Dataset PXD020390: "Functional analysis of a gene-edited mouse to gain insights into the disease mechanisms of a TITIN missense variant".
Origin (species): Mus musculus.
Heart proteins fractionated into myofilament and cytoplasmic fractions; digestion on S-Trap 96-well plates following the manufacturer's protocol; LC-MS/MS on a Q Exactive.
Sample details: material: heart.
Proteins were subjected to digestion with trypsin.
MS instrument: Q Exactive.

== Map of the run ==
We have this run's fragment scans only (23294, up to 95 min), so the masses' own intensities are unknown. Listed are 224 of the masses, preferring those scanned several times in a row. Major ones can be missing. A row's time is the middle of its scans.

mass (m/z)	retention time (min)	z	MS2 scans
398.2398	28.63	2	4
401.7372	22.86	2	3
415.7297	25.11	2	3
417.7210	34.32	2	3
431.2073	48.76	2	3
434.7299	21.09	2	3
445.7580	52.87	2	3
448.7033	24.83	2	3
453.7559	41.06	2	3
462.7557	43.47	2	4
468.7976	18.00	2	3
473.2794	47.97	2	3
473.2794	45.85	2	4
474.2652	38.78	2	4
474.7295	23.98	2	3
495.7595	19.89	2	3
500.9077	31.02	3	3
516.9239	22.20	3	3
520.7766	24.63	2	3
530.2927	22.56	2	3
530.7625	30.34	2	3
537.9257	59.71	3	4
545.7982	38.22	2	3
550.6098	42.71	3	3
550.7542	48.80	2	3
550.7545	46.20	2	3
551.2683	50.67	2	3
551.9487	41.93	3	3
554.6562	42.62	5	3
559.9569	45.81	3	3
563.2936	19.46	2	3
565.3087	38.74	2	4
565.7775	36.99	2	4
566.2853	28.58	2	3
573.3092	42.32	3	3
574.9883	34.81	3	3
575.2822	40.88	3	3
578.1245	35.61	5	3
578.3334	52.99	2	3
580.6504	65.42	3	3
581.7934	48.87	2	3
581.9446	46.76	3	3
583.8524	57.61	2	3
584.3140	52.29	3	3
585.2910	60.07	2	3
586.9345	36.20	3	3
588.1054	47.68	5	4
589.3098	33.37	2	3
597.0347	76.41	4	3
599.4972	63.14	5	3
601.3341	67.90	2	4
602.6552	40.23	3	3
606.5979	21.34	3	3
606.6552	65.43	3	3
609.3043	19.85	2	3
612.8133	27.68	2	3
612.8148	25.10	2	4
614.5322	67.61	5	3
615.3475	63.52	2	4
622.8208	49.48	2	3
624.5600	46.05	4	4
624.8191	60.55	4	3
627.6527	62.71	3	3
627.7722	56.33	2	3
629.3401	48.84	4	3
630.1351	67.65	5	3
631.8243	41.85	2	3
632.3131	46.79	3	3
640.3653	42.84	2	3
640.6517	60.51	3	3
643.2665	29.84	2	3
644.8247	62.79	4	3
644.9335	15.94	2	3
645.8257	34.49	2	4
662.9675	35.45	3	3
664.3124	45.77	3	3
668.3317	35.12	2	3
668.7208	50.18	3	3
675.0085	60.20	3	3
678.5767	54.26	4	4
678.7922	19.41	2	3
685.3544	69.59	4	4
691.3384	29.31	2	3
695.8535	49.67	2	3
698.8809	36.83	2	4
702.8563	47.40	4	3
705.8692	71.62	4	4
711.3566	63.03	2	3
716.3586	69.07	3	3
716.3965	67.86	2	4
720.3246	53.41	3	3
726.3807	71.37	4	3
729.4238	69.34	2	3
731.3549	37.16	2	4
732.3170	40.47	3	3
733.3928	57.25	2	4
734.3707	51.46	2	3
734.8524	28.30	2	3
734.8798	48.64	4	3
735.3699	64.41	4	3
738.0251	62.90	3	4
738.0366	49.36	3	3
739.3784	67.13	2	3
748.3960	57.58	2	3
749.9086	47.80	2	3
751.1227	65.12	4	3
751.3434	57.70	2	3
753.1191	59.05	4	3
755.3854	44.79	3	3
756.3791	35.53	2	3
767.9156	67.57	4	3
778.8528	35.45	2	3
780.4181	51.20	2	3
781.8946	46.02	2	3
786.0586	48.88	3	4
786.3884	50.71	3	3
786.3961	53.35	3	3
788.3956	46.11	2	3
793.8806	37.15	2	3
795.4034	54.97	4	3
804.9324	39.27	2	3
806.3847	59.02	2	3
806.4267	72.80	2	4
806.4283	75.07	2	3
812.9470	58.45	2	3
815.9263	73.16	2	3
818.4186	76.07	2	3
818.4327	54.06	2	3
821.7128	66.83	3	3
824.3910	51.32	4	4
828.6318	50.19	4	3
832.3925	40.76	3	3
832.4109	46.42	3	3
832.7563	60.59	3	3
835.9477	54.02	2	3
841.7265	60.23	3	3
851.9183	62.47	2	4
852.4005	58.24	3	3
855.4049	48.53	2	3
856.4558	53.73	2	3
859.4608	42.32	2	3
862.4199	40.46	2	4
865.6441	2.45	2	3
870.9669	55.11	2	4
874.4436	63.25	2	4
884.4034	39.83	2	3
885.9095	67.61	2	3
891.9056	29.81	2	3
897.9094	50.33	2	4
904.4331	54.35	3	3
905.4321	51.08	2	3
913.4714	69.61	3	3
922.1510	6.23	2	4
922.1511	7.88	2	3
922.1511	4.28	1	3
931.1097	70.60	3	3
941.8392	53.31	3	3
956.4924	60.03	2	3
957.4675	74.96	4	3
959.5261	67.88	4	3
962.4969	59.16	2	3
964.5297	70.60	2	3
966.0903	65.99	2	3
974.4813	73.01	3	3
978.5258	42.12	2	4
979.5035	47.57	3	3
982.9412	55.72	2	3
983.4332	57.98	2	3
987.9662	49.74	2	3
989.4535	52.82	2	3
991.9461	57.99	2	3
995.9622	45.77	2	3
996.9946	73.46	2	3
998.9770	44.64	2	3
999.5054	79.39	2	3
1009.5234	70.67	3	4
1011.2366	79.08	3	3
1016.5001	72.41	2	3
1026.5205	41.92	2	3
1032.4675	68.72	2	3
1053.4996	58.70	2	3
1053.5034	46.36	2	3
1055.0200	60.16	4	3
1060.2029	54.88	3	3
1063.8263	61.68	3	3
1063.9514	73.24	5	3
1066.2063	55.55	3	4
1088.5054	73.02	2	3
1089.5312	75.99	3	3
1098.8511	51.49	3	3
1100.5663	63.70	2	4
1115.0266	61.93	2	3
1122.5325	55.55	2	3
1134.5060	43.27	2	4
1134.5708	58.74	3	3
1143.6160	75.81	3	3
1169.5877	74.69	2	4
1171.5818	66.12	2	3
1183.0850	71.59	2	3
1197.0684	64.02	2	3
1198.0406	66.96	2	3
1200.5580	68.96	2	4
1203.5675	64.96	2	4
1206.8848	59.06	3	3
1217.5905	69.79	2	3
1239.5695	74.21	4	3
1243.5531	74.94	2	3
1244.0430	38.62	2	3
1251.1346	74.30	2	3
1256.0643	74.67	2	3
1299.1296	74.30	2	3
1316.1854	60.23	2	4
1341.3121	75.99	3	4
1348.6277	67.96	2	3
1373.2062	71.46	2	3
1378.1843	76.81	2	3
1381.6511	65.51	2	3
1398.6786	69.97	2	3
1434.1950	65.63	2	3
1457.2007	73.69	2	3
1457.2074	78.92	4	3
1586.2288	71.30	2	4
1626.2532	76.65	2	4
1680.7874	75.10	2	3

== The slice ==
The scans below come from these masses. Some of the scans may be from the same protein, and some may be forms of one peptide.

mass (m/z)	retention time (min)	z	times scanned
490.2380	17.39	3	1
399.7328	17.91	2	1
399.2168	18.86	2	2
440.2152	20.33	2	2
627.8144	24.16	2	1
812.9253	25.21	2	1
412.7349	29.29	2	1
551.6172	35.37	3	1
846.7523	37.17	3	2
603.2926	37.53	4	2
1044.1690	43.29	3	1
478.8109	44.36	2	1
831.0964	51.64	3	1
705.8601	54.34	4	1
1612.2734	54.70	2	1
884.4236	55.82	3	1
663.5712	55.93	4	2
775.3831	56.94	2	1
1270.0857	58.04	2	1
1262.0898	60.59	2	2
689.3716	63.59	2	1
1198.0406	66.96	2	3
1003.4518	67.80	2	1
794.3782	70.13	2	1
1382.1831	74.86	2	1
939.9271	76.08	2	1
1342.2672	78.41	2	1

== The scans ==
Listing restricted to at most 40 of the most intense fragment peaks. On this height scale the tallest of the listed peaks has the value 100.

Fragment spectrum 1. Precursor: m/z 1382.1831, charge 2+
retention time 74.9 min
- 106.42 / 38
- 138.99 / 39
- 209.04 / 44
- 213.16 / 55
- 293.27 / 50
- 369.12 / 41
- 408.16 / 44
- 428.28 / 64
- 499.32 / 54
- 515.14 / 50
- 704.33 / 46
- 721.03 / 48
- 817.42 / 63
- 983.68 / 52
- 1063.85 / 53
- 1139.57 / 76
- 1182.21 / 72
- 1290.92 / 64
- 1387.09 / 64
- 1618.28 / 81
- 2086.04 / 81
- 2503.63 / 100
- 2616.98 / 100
Annotated peaks: 428.28 y4, 499.32 y5 +A, 213.16 b2 +IV, 1139.57 y12-H2O
Candidates, best first: {"IVENLQSFNEITAM[Oxidation]TGDGVNDAPALK": "60%", "something unlisted": "40%"}

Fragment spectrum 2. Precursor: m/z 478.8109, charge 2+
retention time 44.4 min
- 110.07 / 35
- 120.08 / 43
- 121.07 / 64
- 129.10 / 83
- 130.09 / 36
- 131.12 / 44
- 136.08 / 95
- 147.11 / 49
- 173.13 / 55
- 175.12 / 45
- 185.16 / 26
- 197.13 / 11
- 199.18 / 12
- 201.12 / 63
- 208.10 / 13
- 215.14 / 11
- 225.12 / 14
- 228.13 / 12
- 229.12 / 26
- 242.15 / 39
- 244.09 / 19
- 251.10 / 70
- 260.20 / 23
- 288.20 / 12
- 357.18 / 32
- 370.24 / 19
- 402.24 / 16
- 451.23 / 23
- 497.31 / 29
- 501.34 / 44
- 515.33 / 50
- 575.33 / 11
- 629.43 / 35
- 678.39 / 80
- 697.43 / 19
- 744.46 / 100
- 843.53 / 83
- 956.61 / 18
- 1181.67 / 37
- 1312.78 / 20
Annotated peaks: 147.11 y1 +K, 260.20 y2 +L, 501.34 y4 +LQ, 629.43 y5 +K, 744.46 y6 +D, 843.53 y7 +V, 697.43 b6, 129.10 y1-H2O, 130.09 y1-NH3, 370.24 y3-H2O, 185.16 a2, 956.61 prec
Candidates, best first: {"LVDKLQLK": "99%"}

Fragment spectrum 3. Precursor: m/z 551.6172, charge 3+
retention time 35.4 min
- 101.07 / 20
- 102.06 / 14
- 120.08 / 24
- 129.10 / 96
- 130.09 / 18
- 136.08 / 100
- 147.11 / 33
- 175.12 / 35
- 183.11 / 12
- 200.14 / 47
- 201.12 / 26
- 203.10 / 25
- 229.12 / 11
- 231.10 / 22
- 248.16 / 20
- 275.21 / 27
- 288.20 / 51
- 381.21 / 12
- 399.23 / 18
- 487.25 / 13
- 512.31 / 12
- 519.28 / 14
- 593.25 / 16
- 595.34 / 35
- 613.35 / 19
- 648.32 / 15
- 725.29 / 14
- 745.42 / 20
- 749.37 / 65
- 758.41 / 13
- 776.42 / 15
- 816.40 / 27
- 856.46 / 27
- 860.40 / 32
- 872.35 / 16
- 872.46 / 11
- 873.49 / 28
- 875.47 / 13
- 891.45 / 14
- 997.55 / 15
Annotated peaks: 147.11 y1 +K, 275.21 y2 +K, 519.28 y4 +ED, 648.32 y5 +E, 749.37 y6 +T, 399.23 b3 +[Formyl]-IKE, 512.31 b4 +L, 613.35 b5 +T, 776.42 b6 +Y, 129.10 y1-H2O, 130.09 y1-NH3, 860.40 y7-NH3, 381.21 b3-H2O, 595.34 b5-H2O, 758.41 b6-H2O, 203.10 internal TE-CO, 231.10 internal TE, 101.07 imm. Q, 102.06 imm. E, 136.08 imm. Y
Candidates, best first: {"[Formyl]-IKELTYQTEEDKK": "90%"}

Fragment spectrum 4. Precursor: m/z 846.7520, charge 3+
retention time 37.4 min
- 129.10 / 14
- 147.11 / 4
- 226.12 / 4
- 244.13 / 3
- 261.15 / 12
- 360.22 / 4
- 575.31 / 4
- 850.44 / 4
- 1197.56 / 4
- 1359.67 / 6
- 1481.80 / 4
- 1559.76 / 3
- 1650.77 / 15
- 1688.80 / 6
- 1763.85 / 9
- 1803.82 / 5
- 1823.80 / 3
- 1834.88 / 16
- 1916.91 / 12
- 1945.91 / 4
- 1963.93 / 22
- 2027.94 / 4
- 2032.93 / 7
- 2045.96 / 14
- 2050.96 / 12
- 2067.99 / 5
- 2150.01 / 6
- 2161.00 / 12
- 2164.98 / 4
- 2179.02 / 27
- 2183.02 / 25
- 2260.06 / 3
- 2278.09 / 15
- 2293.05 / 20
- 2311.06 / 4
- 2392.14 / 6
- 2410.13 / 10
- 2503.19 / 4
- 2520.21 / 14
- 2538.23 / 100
Annotated peaks: 147.11 y1 +K, 261.15 y2 +N, 360.22 y3 +V, 575.31 y5 +SQ, 1359.67 y12, 1559.76 y14 +AE, 1688.80 y15 +E, 1803.82 y16 +D, 1916.91 y17 +L, 2045.96 y18 +E, 2183.02 y19 +H, 2311.06 y20 +Q, 2410.13 y21 +V, 850.44 b7, 1650.77 b14, 1763.85 b15 +I, 1834.88 b16 +A, 1963.93 b17 +E, 2050.96 b18 +S, 2179.02 b19 +Q, 2278.09 b20 +V, 2392.14 b21 +N, 129.10 y1-H2O, 244.13 y2-NH3, 2027.94 y18-H2O, 2293.05 y20-H2O, 1945.91 b17-H2O, 2161.00 b19-H2O, 2260.06 b20-H2O, 2538.23 prec
Candidates, best first: {"KVQHELDEAEERADIAESQVNK": "99%"}

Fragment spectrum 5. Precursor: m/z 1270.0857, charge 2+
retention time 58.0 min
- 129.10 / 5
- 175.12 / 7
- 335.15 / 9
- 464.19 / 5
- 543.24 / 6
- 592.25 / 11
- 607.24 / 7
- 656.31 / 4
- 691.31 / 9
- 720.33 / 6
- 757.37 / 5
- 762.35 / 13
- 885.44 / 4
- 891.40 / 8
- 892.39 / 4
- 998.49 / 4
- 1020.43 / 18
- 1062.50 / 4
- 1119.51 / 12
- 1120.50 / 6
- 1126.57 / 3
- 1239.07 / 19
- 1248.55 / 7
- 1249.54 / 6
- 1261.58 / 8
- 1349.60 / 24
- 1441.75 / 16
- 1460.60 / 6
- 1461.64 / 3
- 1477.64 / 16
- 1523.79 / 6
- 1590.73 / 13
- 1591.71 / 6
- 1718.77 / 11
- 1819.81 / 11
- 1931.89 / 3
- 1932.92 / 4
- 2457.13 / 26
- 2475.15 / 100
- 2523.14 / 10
Annotated peaks: 175.12 y1 +R, 335.15 y2 +C[Carbamidomethyl], 464.19 y3 +E, 592.25 y4 +Q, 691.31 y5 +V, 762.35 y6 +A, 891.40 y7 +E, 1020.43 y8 +E, 1119.51 y9 +V, 1248.55 y10 +E, 1349.60 y11 +T, 1477.64 y12 +Q, 1590.73 y13 +L, 1718.77 y14 +Q, 1932.92 y16 +LT, 607.24 b5, 720.33 b6 +L, 1062.50 b9 +TQL, 543.24 b5-CH4SO, 757.37 b7-CH4SO, 1126.57 b10-CH4SO, 1261.58 prec-NH3++
Candidates, best first: {"KM[Oxidation]ESDLTQLQTEVEEAVQEC[Carbamidomethyl]R": "99%"}

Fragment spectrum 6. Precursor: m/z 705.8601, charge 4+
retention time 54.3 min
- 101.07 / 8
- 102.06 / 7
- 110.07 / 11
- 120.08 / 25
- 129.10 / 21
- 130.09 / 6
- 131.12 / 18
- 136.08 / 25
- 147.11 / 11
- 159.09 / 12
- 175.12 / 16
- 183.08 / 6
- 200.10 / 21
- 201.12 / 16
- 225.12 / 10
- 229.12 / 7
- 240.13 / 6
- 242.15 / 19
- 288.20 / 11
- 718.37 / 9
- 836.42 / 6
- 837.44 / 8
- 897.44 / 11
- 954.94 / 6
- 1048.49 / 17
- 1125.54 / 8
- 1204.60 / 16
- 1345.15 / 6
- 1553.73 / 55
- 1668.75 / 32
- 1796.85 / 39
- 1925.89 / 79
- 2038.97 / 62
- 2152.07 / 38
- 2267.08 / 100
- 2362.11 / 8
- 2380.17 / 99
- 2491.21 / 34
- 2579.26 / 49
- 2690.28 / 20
Annotated peaks: 175.12 y1 +R, 1048.49 y8, 1204.60 y9 +R, 1553.73 y12 +YAD, 1668.75 y13 +D, 1796.85 y14 +K, 1925.89 y15 +E, 2038.97 y16 +I, 2152.07 y17 +L, 2267.08 y18 +D, 2380.17 y19 +L, 2579.26 y21 +AQ, 242.15 b2 +LQ, 954.94 y15-NH3++, 2491.21 y20-NH3, 2690.28 y22-NH3, 1345.15 y22-H2O++, 225.12 b2-NH3, 200.10 internal QA, 201.12 internal LD-CO, 229.12 internal LD, 101.07 imm. Q, 102.06 imm. E, 136.08 imm. Y, 159.09 imm. W
Candidates, best first: {"LQAQLDLIEKDYADRETQELWSR": "99%"}

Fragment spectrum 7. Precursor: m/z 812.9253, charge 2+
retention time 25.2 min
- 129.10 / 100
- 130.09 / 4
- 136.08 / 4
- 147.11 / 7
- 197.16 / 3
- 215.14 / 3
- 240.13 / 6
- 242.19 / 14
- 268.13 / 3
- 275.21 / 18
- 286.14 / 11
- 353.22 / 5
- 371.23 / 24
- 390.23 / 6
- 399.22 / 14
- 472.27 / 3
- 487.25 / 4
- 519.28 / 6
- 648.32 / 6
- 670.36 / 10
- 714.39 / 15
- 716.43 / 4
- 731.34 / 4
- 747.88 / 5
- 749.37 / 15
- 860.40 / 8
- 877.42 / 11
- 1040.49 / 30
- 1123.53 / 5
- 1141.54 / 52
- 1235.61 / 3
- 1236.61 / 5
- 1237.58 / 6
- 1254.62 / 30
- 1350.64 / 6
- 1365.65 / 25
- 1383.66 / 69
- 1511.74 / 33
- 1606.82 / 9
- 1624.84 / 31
Compared with scan 3, the neutral mass is about 27.99 Da lighter. Recurring here: that scan's y1, y2, y4, y5 and y6. Shifted by that mass: scan 3's b3 to 371.23.
Annotated peaks: 147.11 y1 +K, 275.21 y2 +K, 390.23 y3 +D, 519.28 y4 +E, 648.32 y5 +E, 749.37 y6 +T, 877.42 y7 +Q, 1040.49 y8 +Y, 1141.54 y9 +T, 1254.62 y10 +L, 1383.66 y11 +E, 1511.74 y12 +K, 242.19 b2 +IK, 371.23 b3 +E, 1235.61 b10, 1350.64 b11 +D, 129.10 y1-H2O, 130.09 y1-NH3, 860.40 y7-NH3, 1236.61 y10-H2O, 1365.65 y11-H2O, 353.22 b3-H2O, 1624.84 prec, 215.14 internal LT, 472.27 internal KELT, 136.08 imm. Y
Candidates, best first: {"IKELTYQTEEDKK": "99%"}

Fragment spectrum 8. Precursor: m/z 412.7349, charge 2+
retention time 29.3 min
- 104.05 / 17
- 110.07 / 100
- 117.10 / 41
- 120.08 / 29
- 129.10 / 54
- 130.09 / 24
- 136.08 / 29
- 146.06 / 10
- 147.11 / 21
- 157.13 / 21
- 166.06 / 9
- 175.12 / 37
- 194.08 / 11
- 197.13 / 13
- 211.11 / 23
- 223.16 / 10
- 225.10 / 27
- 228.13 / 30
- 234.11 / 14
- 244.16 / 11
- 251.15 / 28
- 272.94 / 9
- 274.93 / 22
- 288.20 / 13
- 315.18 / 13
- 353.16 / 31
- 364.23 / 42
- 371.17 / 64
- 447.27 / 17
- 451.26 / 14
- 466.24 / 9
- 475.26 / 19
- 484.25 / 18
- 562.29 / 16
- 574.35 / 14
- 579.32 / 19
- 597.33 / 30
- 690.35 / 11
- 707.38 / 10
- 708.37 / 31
Annotated peaks: 234.11 y2 +SQ, 371.17 y3 +H, 484.25 y4 +L, 597.33 y5 +L, 228.13 b2 +VQ, 353.16 y3-H2O, 466.24 y4-H2O, 579.32 y5-H2O, 707.38 y6-H2O, 708.37 y6-NH3, 211.11 b2-NH3, 364.23 internal LLH, 451.26 internal LLHS, 110.07 imm. H
Candidates, best first: {"VQLLHSQ": "95%"}

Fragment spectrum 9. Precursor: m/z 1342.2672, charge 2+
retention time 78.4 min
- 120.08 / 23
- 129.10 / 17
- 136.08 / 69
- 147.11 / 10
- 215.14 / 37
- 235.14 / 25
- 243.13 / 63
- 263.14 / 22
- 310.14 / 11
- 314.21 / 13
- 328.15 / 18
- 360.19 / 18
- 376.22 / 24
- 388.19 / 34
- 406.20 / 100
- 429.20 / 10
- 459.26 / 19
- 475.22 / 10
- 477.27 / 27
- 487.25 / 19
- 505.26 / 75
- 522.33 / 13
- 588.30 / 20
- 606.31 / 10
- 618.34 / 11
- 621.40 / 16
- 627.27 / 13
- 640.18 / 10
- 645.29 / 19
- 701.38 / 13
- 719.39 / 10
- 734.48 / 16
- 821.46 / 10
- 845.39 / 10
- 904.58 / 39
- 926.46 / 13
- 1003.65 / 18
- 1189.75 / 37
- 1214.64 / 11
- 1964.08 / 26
Annotated peaks: 147.11 y1 +K, 522.33 y4 +YVI, 734.48 y6 +IV, 904.58 y8 +GL, 1003.65 y9 +V, 1189.75 y11 +SV, 243.13 b2 +EI, 406.20 b3 +Y, 505.26 b4 +V, 618.34 b5 +I, 719.39 b6 +T, 129.10 y1-H2O, 388.19 b3-H2O, 487.25 b4-H2O, 701.38 b6-H2O, 215.14 a2, 477.27 a4, 235.14 internal YV-CO, 263.14 internal YV, 310.14 internal TPE-H2O, 314.21 internal VIT, 328.15 internal TPE, 376.22 internal IYV, 475.22 internal PETF, 120.08 imm. F, 136.08 imm. Y
Candidates, best first: {"EIYVITPETFSTISVVGLIVYVIK": "99%"}

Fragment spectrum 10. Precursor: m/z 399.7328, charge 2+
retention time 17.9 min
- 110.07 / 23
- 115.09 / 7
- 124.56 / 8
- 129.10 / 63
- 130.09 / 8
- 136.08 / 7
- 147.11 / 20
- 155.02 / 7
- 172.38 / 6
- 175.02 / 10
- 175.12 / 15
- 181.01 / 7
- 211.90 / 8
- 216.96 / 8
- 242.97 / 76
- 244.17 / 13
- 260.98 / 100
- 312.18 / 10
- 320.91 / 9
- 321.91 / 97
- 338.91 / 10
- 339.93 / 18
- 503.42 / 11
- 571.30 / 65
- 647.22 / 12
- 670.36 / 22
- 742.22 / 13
Annotated peaks: 175.12 y1 +R, 571.30 y5, 670.36 y6 +V, 110.07 imm. H
Candidates, best first: {"KVSAHTR": "70%", "something unlisted": "30%"}

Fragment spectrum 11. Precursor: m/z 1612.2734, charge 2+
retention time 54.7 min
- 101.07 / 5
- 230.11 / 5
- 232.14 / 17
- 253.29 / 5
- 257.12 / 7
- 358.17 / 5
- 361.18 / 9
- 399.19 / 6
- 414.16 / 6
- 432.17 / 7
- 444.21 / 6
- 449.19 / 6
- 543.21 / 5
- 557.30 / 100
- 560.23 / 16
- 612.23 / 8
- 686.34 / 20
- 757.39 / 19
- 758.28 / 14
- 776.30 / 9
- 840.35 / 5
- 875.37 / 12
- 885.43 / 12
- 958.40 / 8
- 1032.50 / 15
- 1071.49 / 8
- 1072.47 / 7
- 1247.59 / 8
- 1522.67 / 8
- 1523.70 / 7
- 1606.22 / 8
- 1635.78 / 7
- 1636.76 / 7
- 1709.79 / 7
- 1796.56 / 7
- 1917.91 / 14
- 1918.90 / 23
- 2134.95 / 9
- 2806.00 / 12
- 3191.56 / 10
Annotated peaks: 232.14 y2 +GR, 361.18 y3 +E, 557.30 y5 +PV, 686.34 y6 +E, 757.39 y7 +A, 885.43 y8 +Q, 1032.50 y9 +F, 1247.59 y11 +SQ, 1635.78 y15, 432.17 b4, 560.23 b5 +Q, 776.30 b7 +SE, 875.37 b8 +V, 414.16 b4-H2O, 758.28 b7-H2O, 958.40 b9-H2O, 1071.49 b10-H2O, 1072.47 b10-NH3, 230.11 internal TQ, 257.12 internal QQ, 358.17 internal TQQ, 101.07 imm. Q
Candidates, best first: {"SDTQQSEVTLSEPSVLSSTSQFQAEPVEGR": "90%"}

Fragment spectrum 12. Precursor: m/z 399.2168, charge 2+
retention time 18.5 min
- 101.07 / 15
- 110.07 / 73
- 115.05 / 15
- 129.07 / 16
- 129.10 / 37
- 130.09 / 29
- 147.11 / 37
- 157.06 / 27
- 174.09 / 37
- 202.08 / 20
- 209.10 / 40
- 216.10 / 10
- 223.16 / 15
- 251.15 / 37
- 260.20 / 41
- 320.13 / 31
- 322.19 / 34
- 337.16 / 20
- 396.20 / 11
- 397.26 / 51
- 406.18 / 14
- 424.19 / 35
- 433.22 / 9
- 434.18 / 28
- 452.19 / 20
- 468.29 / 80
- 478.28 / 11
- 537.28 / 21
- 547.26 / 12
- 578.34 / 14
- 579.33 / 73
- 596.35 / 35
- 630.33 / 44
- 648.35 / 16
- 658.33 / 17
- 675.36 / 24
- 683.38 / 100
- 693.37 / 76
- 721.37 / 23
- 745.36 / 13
Annotated peaks: 147.11 y1 +K, 260.20 y2 +L, 397.26 y3 +H, 468.29 y4 +A, 596.35 y5 +Q, 683.38 y6 +S, 202.08 b2 +NS, 129.10 y1-H2O, 130.09 y1-NH3, 579.33 y5-NH3, 174.09 a2, 209.10 internal AH, 216.10 internal SQ, 223.16 internal HL-CO, 251.15 internal HL, 322.19 internal AHL, 337.16 internal QAH, 424.19 internal SQAH, 101.07 imm. Q, 110.07 imm. H
Candidates, best first: {"NSQAHLK": "99%"}

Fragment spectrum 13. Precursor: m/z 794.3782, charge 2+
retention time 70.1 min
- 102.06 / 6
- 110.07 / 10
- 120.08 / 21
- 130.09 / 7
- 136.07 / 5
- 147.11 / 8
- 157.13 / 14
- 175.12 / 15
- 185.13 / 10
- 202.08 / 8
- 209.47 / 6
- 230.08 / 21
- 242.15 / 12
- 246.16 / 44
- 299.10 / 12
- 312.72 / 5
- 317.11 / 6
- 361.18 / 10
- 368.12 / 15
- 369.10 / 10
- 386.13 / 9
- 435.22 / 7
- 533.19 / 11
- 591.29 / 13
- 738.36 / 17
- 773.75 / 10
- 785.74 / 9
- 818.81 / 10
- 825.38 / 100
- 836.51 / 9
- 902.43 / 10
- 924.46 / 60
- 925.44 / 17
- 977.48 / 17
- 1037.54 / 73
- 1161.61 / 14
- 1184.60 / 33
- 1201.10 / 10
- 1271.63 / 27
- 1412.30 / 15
Annotated peaks: 175.12 y1 +R, 246.16 y2 +A, 361.18 y3 +D, 591.29 y5 +MV, 738.36 y6 +F, 825.38 y7 +S, 924.46 y8 +V, 1037.54 y9 +L, 1184.60 y10 +F, 1271.63 y11 +S, 230.08 b2 +DN, 317.11 b3 +S, 299.10 b3-H2O, 386.13 b4-H2O, 533.19 b5-H2O, 202.08 a2, 435.22 internal SSFL, 120.08 imm. F
Candidates, best first: {"DNSSFLVSFMVDAR": "99%"}

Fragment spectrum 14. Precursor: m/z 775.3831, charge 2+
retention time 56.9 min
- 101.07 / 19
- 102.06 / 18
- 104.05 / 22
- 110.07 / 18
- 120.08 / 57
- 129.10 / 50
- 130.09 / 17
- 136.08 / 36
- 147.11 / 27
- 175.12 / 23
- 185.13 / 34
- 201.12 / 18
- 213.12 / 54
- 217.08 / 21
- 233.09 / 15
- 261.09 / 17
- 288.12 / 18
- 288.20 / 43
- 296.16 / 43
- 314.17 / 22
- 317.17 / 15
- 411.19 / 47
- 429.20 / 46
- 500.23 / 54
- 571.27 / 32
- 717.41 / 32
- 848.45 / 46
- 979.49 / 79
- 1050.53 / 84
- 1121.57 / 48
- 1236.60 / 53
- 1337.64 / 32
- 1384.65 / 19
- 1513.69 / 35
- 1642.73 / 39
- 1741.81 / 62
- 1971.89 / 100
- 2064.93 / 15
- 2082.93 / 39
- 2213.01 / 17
Annotated peaks: 147.11 y1 +K, 717.41 y6, 848.45 y7 +M, 979.49 y8 +M, 1050.53 y9 +A, 1121.57 y10 +A, 1236.60 y11 +D, 1337.64 y12 +T, 213.12 b2 +[Formyl]-AI, 314.17 b3 +T, 429.20 b4 +D, 500.23 b5 +A, 571.27 b6 +A, 129.10 y1-H2O, 130.09 y1-NH3, 296.16 b3-H2O, 411.19 b4-H2O, 185.13 a2, 217.08 internal TD, 288.12 internal TDA, 102.06 imm. E, 104.05 imm. M
Candidates, best first: {"[Formyl]-AITDAAMMAEELKK": "90%"}

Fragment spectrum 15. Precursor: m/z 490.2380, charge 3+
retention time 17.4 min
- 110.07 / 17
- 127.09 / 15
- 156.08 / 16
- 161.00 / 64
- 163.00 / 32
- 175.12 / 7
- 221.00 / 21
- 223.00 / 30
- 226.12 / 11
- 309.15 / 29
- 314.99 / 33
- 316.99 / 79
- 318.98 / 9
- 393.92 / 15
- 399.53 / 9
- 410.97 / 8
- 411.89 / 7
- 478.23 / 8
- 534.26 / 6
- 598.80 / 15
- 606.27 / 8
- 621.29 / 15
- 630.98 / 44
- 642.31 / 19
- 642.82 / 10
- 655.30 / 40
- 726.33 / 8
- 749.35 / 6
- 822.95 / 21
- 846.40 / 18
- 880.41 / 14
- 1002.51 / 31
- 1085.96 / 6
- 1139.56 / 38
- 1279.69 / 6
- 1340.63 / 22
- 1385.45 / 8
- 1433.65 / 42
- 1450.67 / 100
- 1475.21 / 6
Annotated peaks: 175.12 y1 +R, 534.26 y5, 621.29 y6 +S, 749.35 y7 +Q, 846.40 y8 +P, 1002.51 y9 +R, 1139.56 y10 +H, 598.80 y11++ +G, 399.53 y11+++, 642.31 y12++ +S, 1340.63 y13 +G, 606.27 b6-NH3, 110.07 imm. H
Candidates, best first: {"QGSGHRPQSSQGSR": "99%"}

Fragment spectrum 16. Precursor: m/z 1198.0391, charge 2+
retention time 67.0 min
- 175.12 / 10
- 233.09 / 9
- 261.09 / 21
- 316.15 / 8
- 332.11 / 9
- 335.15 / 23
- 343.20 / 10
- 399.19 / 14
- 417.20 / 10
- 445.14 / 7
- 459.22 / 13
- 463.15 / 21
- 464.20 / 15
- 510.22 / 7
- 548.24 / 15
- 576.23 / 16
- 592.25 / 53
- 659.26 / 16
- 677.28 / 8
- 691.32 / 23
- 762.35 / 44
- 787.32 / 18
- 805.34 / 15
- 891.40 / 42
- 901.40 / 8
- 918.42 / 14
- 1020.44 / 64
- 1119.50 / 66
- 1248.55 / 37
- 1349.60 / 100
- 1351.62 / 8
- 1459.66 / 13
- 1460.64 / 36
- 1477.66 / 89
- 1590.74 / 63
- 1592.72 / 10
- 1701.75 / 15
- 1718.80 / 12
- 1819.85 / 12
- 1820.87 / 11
Compared with scan 5, this peptide measures about 144.09 Da lighter. The peaks in common include that scan's y7, y8, y9, y10, y11, y12, y13 and y14. Shifted by that mass: that scan's b5 to 463.15 (b4 here), b6 to 576.23 (b5 here), b9 to 918.42 (b8 here).
Annotated peaks: 175.12 y1 +R, 335.15 y2 +C[Carbamidomethyl], 592.25 y4 +QE, 691.32 y5 +V, 762.35 y6 +A, 891.40 y7 +E, 1020.44 y8 +E, 1119.50 y9 +V, 1248.55 y10 +E, 1349.60 y11 +T, 1477.66 y12 +Q, 1590.74 y13 +L, 1718.80 y14 +Q, 1819.85 y15 +T, 261.09 b2 +ME, 463.15 b4 +SD, 576.23 b5 +L, 677.28 b6 +T, 805.34 b7 +Q, 918.42 b8 +L, 1460.64 y12-NH3, 445.14 b4-H2O, 659.26 b6-H2O, 787.32 b7-H2O, 901.40 b8-NH3, 233.09 a2, 548.24 a5, 316.15 internal SDL, 332.11 internal ESD, 343.20 internal LTQ, 417.20 internal SDLT
Candidates, best first: {"MESDLTQLQTEVEEAVQEC[Carbamidomethyl]R": "99%"}

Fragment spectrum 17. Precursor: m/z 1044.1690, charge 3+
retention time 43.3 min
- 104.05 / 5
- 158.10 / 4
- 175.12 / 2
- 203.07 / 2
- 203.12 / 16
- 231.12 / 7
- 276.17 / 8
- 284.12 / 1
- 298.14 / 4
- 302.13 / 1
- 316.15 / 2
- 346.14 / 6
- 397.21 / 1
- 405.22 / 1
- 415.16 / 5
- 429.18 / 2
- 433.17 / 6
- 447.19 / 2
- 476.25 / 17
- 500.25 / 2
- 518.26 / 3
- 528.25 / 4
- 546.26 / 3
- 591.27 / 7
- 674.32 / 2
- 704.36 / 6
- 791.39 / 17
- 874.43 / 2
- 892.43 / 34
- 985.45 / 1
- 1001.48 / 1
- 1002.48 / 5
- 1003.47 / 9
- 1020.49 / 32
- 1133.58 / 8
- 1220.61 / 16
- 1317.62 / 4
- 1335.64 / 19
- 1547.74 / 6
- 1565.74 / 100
Annotated peaks: no assignments
Candidates, best first: no peptide assigned

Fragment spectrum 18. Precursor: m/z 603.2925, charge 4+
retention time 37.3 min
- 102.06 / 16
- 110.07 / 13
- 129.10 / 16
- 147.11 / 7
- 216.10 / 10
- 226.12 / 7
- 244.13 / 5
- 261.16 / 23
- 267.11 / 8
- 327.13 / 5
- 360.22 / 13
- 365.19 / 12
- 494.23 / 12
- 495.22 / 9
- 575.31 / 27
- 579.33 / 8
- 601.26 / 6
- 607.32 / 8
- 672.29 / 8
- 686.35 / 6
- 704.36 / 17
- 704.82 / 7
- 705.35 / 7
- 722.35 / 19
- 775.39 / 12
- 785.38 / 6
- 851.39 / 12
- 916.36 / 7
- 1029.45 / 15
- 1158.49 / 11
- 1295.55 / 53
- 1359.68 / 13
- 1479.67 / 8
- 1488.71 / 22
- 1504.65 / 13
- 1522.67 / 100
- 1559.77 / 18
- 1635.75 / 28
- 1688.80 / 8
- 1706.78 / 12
Relative to scan 4, the neutral mass is about 128.09 Da lighter. Shared peaks include scan 4's y1, y2, y3, y5, y12, y14 and y15. Shifted by that mass: scan 4's b7 to 722.35 (b6 here), b14 to 1522.67 (b13 here), b15 to 1635.75 (b14 here), b16 to 1706.78 (b15 here).
Annotated peaks: 147.11 y1 +K, 261.16 y2 +N, 360.22 y3 +V, 575.31 y5 +SQ, 704.36 y6 +E, 775.39 y7 +A, 1359.68 y12, 1559.77 y14 +AE, 1688.80 y15 +E, 365.19 b3 +VQH, 494.23 b4 +E, 607.32 b5 +L, 722.35 b6 +D, 851.39 b7 +E, 1522.67 b13, 1635.75 b14 +I, 1706.78 b15 +A, 129.10 y1-H2O, 244.13 y2-NH3, 686.35 y6-H2O, 1504.65 b13-H2O, 579.33 a5, 216.10 internal SQ, 267.11 internal HE, 495.22 internal HELD, 102.06 imm. E, 110.07 imm. H
Candidates, best first: {"VQHELDEAEERADIAESQVNK": "99%"}

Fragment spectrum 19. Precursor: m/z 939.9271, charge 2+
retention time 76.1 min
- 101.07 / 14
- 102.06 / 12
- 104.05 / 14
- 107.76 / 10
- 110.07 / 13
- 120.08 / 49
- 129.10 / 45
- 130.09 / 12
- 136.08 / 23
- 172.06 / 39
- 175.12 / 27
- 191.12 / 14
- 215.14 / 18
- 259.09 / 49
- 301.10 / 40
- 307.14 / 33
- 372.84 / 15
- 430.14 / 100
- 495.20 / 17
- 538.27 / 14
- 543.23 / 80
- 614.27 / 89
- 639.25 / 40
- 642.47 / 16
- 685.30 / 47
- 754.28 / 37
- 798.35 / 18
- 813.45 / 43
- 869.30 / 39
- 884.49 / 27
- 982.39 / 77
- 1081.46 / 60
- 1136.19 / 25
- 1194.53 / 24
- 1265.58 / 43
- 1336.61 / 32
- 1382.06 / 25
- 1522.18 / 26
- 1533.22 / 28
Annotated peaks: no assignments
Candidates, best first: none found

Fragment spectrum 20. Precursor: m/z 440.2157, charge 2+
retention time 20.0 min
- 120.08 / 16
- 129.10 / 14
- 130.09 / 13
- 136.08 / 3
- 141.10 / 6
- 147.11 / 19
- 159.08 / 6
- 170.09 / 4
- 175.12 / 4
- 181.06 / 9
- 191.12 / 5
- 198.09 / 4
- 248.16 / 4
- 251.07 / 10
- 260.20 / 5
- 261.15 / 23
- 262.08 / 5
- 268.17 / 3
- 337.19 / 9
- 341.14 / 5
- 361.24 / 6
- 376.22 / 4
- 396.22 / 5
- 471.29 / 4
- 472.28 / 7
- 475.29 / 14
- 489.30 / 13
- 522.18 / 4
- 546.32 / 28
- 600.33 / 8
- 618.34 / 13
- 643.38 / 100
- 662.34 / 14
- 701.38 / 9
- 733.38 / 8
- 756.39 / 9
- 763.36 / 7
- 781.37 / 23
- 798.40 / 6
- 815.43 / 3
Annotated peaks: 147.11 y1 +K, 260.20 y2 +I, 361.24 y3 +T, 489.30 y4 +Q, 618.34 y5 +E, 262.08 b2 +NM[Oxidation], 129.10 y1-H2O, 130.09 y1-NH3, 471.29 y4-H2O, 472.28 y4-NH3, 600.33 y5-H2O, 701.38 y6-CH4SO, 198.09 b2-CH4SO
Candidates, best first: {"NM[Oxidation]EQTIK": "99%"}

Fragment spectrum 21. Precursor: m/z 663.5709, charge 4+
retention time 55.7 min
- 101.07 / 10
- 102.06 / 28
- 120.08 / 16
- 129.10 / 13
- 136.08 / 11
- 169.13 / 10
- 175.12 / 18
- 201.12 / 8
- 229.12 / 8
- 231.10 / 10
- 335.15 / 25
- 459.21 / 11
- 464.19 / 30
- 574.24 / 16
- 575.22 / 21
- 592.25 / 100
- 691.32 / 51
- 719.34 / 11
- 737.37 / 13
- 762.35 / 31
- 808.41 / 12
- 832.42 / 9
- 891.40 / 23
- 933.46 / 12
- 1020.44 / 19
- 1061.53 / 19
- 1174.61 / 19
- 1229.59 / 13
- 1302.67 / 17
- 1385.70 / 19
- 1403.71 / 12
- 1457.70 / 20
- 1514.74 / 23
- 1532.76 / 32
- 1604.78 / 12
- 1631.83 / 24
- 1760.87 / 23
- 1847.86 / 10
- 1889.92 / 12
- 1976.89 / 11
Compared with scan 16, the neutral mass is about 256.19 Da heavier. Recurring here: that scan's y1, y2, y4, y5, y6, y7 and y8. Moved by the same mass: scan 16's b4 to 719.34 (b6 here), b5 to 832.42 (b7 here), b7 to 1061.53 (b9 here), b8 to 1174.61 (b10 here).
Annotated peaks: 175.12 y1 +R, 335.15 y2 +C[Carbamidomethyl], 464.19 y3 +E, 592.25 y4 +Q, 691.32 y5 +V, 762.35 y6 +A, 891.40 y7 +E, 1020.44 y8 +E, 129.10 b2++ +KK, 719.34 b6, 832.42 b7 +L, 1061.53 b9 +TQ, 1174.61 b10 +L, 1302.67 b11 +Q, 1403.71 b12 +T, 1532.76 b13 +E, 1631.83 b14 +V, 1760.87 b15 +E, 1889.92 b16 +E, 574.24 y4-H2O, 575.22 y4-NH3, 1385.70 b12-H2O, 1514.74 b13-H2O, 201.12 internal DL-CO, 229.12 internal DL, 231.10 internal TE, 459.21 internal TEVE, 101.07 imm. Q, 102.06 imm. E
Candidates, best first: {"KKMESDLTQLQTEVEEAVQEC[Carbamidomethyl]R": "99%"}

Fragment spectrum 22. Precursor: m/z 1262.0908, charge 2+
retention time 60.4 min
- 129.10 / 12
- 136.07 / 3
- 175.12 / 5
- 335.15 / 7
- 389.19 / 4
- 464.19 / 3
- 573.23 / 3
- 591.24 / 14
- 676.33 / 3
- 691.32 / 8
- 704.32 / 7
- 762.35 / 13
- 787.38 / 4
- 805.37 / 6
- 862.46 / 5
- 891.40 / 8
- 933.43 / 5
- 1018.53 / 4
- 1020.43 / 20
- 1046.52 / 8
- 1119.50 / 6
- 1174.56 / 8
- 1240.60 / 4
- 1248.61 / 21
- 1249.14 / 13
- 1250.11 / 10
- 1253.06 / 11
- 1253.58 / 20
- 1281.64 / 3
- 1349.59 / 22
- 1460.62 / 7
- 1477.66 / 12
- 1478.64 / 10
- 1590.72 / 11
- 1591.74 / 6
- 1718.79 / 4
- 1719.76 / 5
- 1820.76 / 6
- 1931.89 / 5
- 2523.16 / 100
Relative to scan 5, the neutral mass is about 15.99 Da lighter. Recurring here: that scan's y6, y7, y8, y9, y11, y12, y13 and y14. Moved by the same mass: that scan's b5 to 591.24, b6 to 704.32, b9 to 1046.52.
Annotated peaks: 175.12 y1 +R, 335.15 y2 +C[Carbamidomethyl], 464.19 y3 +E, 691.32 y5 +VQ, 762.35 y6 +A, 891.40 y7 +E, 1020.43 y8 +E, 1119.50 y9 +V, 1349.59 y11 +TE, 1477.66 y12 +Q, 1590.72 y13 +L, 1718.79 y14 +Q, 389.19 b3 +KME, 591.24 b5 +SD, 704.32 b6 +L, 805.37 b7 +T, 933.43 b8 +Q, 1046.52 b9 +L, 1174.56 b10 +Q, 1931.89 b17, 1460.62 y12-NH3, 573.23 b5-H2O, 787.38 b7-H2O, 676.33 a6, 1018.53 a9, 1253.06 prec-H2O++, 1253.58 prec-NH3++, 2523.16 prec
Candidates, best first: {"KMESDLTQLQTEVEEAVQEC[Carbamidomethyl]R": "99%"}

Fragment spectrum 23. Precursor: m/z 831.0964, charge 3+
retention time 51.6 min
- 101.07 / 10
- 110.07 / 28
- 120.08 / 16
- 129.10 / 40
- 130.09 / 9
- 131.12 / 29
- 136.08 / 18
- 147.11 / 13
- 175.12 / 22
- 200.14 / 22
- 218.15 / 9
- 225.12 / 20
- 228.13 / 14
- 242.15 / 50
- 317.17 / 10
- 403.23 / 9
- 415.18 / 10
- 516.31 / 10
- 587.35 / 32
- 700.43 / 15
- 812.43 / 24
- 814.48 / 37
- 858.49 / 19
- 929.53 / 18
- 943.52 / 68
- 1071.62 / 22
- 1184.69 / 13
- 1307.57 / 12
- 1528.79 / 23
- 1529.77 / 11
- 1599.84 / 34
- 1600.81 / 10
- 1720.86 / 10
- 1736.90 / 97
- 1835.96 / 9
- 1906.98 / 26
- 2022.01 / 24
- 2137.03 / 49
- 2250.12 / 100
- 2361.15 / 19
Annotated peaks: 175.12 y1 +R, 403.23 y3 +VE, 516.31 y4 +I, 587.35 y5 +A, 700.43 y6 +I, 814.48 y7 +N, 943.52 y8 +E, 1071.62 y9 +K, 1184.69 y10 +L, 1528.79 y13 +NDD, 1599.84 y14 +A, 1736.90 y15 +H, 1835.96 y16 +V, 1906.98 y17 +A, 2022.01 y18 +D, 2137.03 y19 +D, 2250.12 y20 +L, 242.15 b2 +LQ, 1307.57 b12, 2361.15 y21-NH3, 225.12 b2-NH3, 200.14 internal NI-CO, 228.13 internal NI, 415.18 internal LDDA, 101.07 imm. Q, 110.07 imm. H
Candidates, best first: {"LQLDDAVHANDDLKENIAIVER": "99%"}

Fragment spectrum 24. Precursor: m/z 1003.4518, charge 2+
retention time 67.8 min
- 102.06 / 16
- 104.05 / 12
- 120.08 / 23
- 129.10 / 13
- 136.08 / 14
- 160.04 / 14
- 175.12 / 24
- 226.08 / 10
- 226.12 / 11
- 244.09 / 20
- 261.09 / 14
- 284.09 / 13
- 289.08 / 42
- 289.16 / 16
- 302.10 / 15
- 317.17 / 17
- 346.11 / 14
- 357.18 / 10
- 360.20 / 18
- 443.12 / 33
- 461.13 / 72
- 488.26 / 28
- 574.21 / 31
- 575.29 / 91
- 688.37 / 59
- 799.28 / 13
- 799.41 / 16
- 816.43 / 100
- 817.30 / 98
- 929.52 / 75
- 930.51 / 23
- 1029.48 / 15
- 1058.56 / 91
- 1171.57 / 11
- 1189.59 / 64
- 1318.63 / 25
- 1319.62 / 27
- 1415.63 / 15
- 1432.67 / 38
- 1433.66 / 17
Annotated peaks: 175.12 y1 +R, 289.16 y2 +N, 360.20 y3 +A, 488.26 y4 +Q, 575.29 y5 +S, 688.37 y6 +L, 816.43 y7 +Q, 929.52 y8 +I, 1058.56 y9 +E, 1189.59 y10 +M, 1318.63 y11 +E, 1432.67 y12 +N, 160.04 b1 +[Formyl]-M, 289.08 b2 +E, 346.11 b3 +G, 461.13 b4 +D, 574.21 b5 +L, 817.30 b7 +NE, 1171.57 y10-H2O, 443.12 b4-H2O, 799.28 b7-H2O, 261.09 a2, 226.08 internal NE-H2O, 244.09 internal NE, 284.09 internal EGD-H2O, 302.10 internal EGD, 357.18 internal LNE, 102.06 imm. E, 104.05 imm. M
Candidates, best first: {"[Formyl]-MEGDLNEMEIQLSQANR": "85%", "something unlisted": "15%"}

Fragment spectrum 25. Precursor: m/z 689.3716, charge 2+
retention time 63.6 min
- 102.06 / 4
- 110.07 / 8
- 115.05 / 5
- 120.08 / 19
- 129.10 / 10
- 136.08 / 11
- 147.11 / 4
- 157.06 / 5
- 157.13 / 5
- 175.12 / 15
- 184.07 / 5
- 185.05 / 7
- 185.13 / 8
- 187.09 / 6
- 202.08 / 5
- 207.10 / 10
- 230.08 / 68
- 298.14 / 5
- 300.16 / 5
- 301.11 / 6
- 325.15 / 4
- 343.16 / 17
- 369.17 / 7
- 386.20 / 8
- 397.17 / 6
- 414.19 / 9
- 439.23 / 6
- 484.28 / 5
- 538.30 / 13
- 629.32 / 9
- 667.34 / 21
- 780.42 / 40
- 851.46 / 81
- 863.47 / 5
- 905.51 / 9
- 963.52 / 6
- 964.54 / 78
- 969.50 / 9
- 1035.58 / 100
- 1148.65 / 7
Annotated peaks: 175.12 y1 +R, 439.23 y3 +TY, 538.30 y4 +V, 667.34 y5 +E, 780.42 y6 +L, 851.46 y7 +A, 964.54 y8 +L, 1035.58 y9 +A, 230.08 b2 +NN[Deamidated], 343.16 b3 +I, 414.19 b4 +A, 325.15 b3-H2O, 397.17 b4-NH3, 202.08 a2, 386.20 a4, 157.13 internal IA-CO, 185.13 internal IA, 300.16 internal N[Deamidated]IA, 102.06 imm. E, 136.08 imm. Y
Candidates, best first: {"NN[Deamidated]IALALEVTYR": "85%", "N[Deamidated]NIALALEVTYR": "10%"}
The peaks do not settle the modification site.

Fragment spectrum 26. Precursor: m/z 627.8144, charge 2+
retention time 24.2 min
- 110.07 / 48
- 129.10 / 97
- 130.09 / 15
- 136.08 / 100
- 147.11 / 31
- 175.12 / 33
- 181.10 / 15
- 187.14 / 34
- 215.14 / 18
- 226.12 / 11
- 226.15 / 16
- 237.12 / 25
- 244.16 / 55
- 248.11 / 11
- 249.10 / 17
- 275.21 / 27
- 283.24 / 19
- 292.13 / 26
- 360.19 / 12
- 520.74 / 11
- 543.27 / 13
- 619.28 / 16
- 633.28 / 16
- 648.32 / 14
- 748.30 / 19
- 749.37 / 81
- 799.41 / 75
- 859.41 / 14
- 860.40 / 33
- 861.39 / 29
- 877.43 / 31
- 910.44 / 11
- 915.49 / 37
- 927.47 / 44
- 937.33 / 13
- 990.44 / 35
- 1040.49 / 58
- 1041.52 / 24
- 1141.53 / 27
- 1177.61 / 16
Against scan 7, the neutral mass is about 370.22 Da lighter. The peaks in common include that scan's y1, y2, y5, y6, y7, y8 and y9.
Annotated peaks: 147.11 y1 +K, 275.21 y2 +K, 648.32 y5 +EED, 749.37 y6 +T, 877.43 y7 +Q, 1040.49 y8 +Y, 520.74 y8++, 1141.53 y9 +T, 215.14 b2 +LT, 129.10 y1-H2O, 130.09 y1-NH3, 859.41 y7-H2O, 860.40 y7-NH3, 360.19 b3-H2O, 187.14 a2, 292.13 internal YQ, 136.08 imm. Y
Candidates, best first: {"LTYQTEEDKK": "99%"}

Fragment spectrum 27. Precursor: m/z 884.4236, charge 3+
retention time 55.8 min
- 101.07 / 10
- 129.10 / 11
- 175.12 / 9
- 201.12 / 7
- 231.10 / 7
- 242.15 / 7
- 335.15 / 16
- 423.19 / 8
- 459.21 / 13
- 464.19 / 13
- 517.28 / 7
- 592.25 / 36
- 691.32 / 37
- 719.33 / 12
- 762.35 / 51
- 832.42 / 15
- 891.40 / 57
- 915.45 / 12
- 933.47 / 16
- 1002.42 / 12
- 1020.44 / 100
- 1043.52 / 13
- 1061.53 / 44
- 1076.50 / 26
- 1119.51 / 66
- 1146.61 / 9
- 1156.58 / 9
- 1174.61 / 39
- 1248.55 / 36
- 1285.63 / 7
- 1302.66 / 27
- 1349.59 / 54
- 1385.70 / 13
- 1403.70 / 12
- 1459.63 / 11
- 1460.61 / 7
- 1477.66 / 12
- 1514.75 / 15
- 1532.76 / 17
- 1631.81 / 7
Same neutral mass as scan 21, in a different charge state and at about the same time. Recurring here: that scan's y1, y2, y3, y4, y5, y6, y7 and y8.
Annotated peaks: 175.12 y1 +R, 335.15 y2 +C[Carbamidomethyl], 464.19 y3 +E, 592.25 y4 +Q, 691.32 y5 +V, 762.35 y6 +A, 891.40 y7 +E, 1020.44 y8 +E, 1119.51 y9 +V, 1248.55 y10 +E, 1349.59 y11 +T, 1477.66 y12 +Q, 129.10 b2++ +KK, 517.28 b4 +ME, 719.33 b6 +SD, 832.42 b7 +L, 933.47 b8 +T, 1061.53 b9 +Q, 1174.61 b10 +L, 1302.66 b11 +Q, 1532.76 b13 +TE, 1002.42 y8-H2O, 915.45 b8-H2O, 1043.52 b9-H2O, 1285.63 b11-NH3, 1385.70 b12-H2O, 1514.75 b13-H2O, 1146.61 a10, 231.10 internal TE, 242.15 internal QL, 101.07 imm. Q
Candidates, best first: {"KKMESDLTQLQTEVEEAVQEC[Carbamidomethyl]R": "99%"}

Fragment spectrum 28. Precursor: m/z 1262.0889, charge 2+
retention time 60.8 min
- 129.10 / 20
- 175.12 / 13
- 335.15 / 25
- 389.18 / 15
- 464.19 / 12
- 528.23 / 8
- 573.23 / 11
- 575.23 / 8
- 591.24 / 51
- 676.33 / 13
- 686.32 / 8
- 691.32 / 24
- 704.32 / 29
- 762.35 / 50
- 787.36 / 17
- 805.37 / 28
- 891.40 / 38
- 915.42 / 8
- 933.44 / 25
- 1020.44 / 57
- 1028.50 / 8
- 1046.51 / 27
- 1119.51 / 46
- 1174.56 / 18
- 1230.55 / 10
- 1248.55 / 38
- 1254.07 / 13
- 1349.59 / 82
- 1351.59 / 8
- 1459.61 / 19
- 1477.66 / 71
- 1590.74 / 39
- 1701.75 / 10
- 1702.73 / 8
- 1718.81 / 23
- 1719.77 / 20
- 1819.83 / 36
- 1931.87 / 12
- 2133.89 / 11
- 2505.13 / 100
Same precursor as scan 22 and at about the same time. Recurring here: scan 22's y5, y6, y7, y8, y9, y11, y12 and y13.
Annotated peaks: 175.12 y1 +R, 335.15 y2 +C[Carbamidomethyl], 464.19 y3 +E, 691.32 y5 +VQ, 762.35 y6 +A, 891.40 y7 +E, 1020.44 y8 +E, 1119.51 y9 +V, 1248.55 y10 +E, 1349.59 y11 +T, 1477.66 y12 +Q, 1590.74 y13 +L, 1819.83 y15 +TQ, 389.18 b3 +KME, 591.24 b5 +SD, 704.32 b6 +L, 805.37 b7 +T, 1046.51 b9 +QL, 1174.56 b10 +Q, 575.23 y4-NH3, 1230.55 y10-H2O, 1701.75 y14-NH3, 573.23 b5-H2O, 686.32 b6-H2O, 787.36 b7-H2O, 915.42 b8-H2O, 1028.50 b9-H2O, 676.33 a6
Candidates, best first: {"KMESDLTQLQTEVEEAVQEC[Carbamidomethyl]R": "99%"}

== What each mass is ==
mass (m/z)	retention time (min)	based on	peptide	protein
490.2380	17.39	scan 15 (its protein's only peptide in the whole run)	QGSGHRPQSSQGSR	CEFIP (rests on one peptide)
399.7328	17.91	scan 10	KVSAHTR (uncertain)	Cavin2, if the peptide is right
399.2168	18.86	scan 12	NSQAHLK	Myh6
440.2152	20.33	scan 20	NM[Oxidation]EQTIK	Myh6 (or a close relative)
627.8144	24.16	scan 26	LTYQTEEDKK	Myh6
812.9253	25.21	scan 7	IKELTYQTEEDKK	Myh6
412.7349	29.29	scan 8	VQLLHSQ	Myh6 (or a close relative)
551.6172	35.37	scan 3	[Formyl]-IKELTYQTEEDKK	Myh6
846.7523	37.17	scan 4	KVQHELDEAEERADIAESQVNK	Myh6 (or a close relative)
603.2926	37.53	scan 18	VQHELDEAEERADIAESQVNK	Myh6 (or a close relative)
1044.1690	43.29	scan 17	unlabelled	-
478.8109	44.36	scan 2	LVDKLQLK	Myh6 (or a close relative)
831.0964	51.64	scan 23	LQLDDAVHANDDLKENIAIVER	Myh6
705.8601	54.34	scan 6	LQAQLDLIEKDYADRETQELWSR	Fn3k
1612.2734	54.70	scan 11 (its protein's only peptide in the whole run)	SDTQQSEVTLSEPSVLSSTSQFQAEPVEGR	Ank2 (or a close relative) (rests on one peptide)
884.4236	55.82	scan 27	KKMESDLTQLQTEVEEAVQEC[Carbamidomethyl]R	Myh6
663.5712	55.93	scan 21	KKMESDLTQLQTEVEEAVQEC[Carbamidomethyl]R	Myh6
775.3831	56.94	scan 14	[Formyl]-AITDAAMMAEELKK	Myh6 (or a close relative)
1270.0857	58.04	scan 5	KM[Oxidation]ESDLTQLQTEVEEAVQEC[Carbamidomethyl]R	Myh6
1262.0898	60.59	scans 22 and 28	KMESDLTQLQTEVEEAVQEC[Carbamidomethyl]R	Myh6
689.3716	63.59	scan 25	NN[Deamidated]IALALEVTYR (site uncertain)	Atp5pb
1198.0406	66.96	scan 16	MESDLTQLQTEVEEAVQEC[Carbamidomethyl]R	Myh6
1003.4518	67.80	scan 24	[Formyl]-MEGDLNEMEIQLSQANR	Myh6
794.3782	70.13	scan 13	DNSSFLVSFMVDAR	a variant or close relative of Ank2
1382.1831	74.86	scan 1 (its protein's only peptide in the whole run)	IVENLQSFNEITAM[Oxidation]TGDGVNDAPALK (uncertain)	Atp2a3, if the peptide is right (rests on one peptide)
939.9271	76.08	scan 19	unlabelled	-
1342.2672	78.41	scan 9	EIYVITPETFSTISVVGLIVYVIK	Atp5pb

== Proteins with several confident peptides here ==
- Scans 2, 3, 4, 5, 7, 8, 12, 14, 16, 18, 20, 21, 22, 23, 24, 26, 27 and 28: 14 peptides of Myosin-6 (Myh6, Q02566). These scans cover residues 1620-1636, 1647-1653, 1657-1678, 1715-1721, 1730-1751, 1760-1773, 1787-1793, 1849-1861, 1869-1876 and 1900-1921 of its 1938 residues. 6 of the peptides could also come from a close relative.
- Scans 9 and 25: 2 peptides of ATP synthase peripheral stalk subunit b, mitochondrial (Atp5pb, Q9CQQ7). These scans cover residues 91-114 and 172-183 of its 256 residues.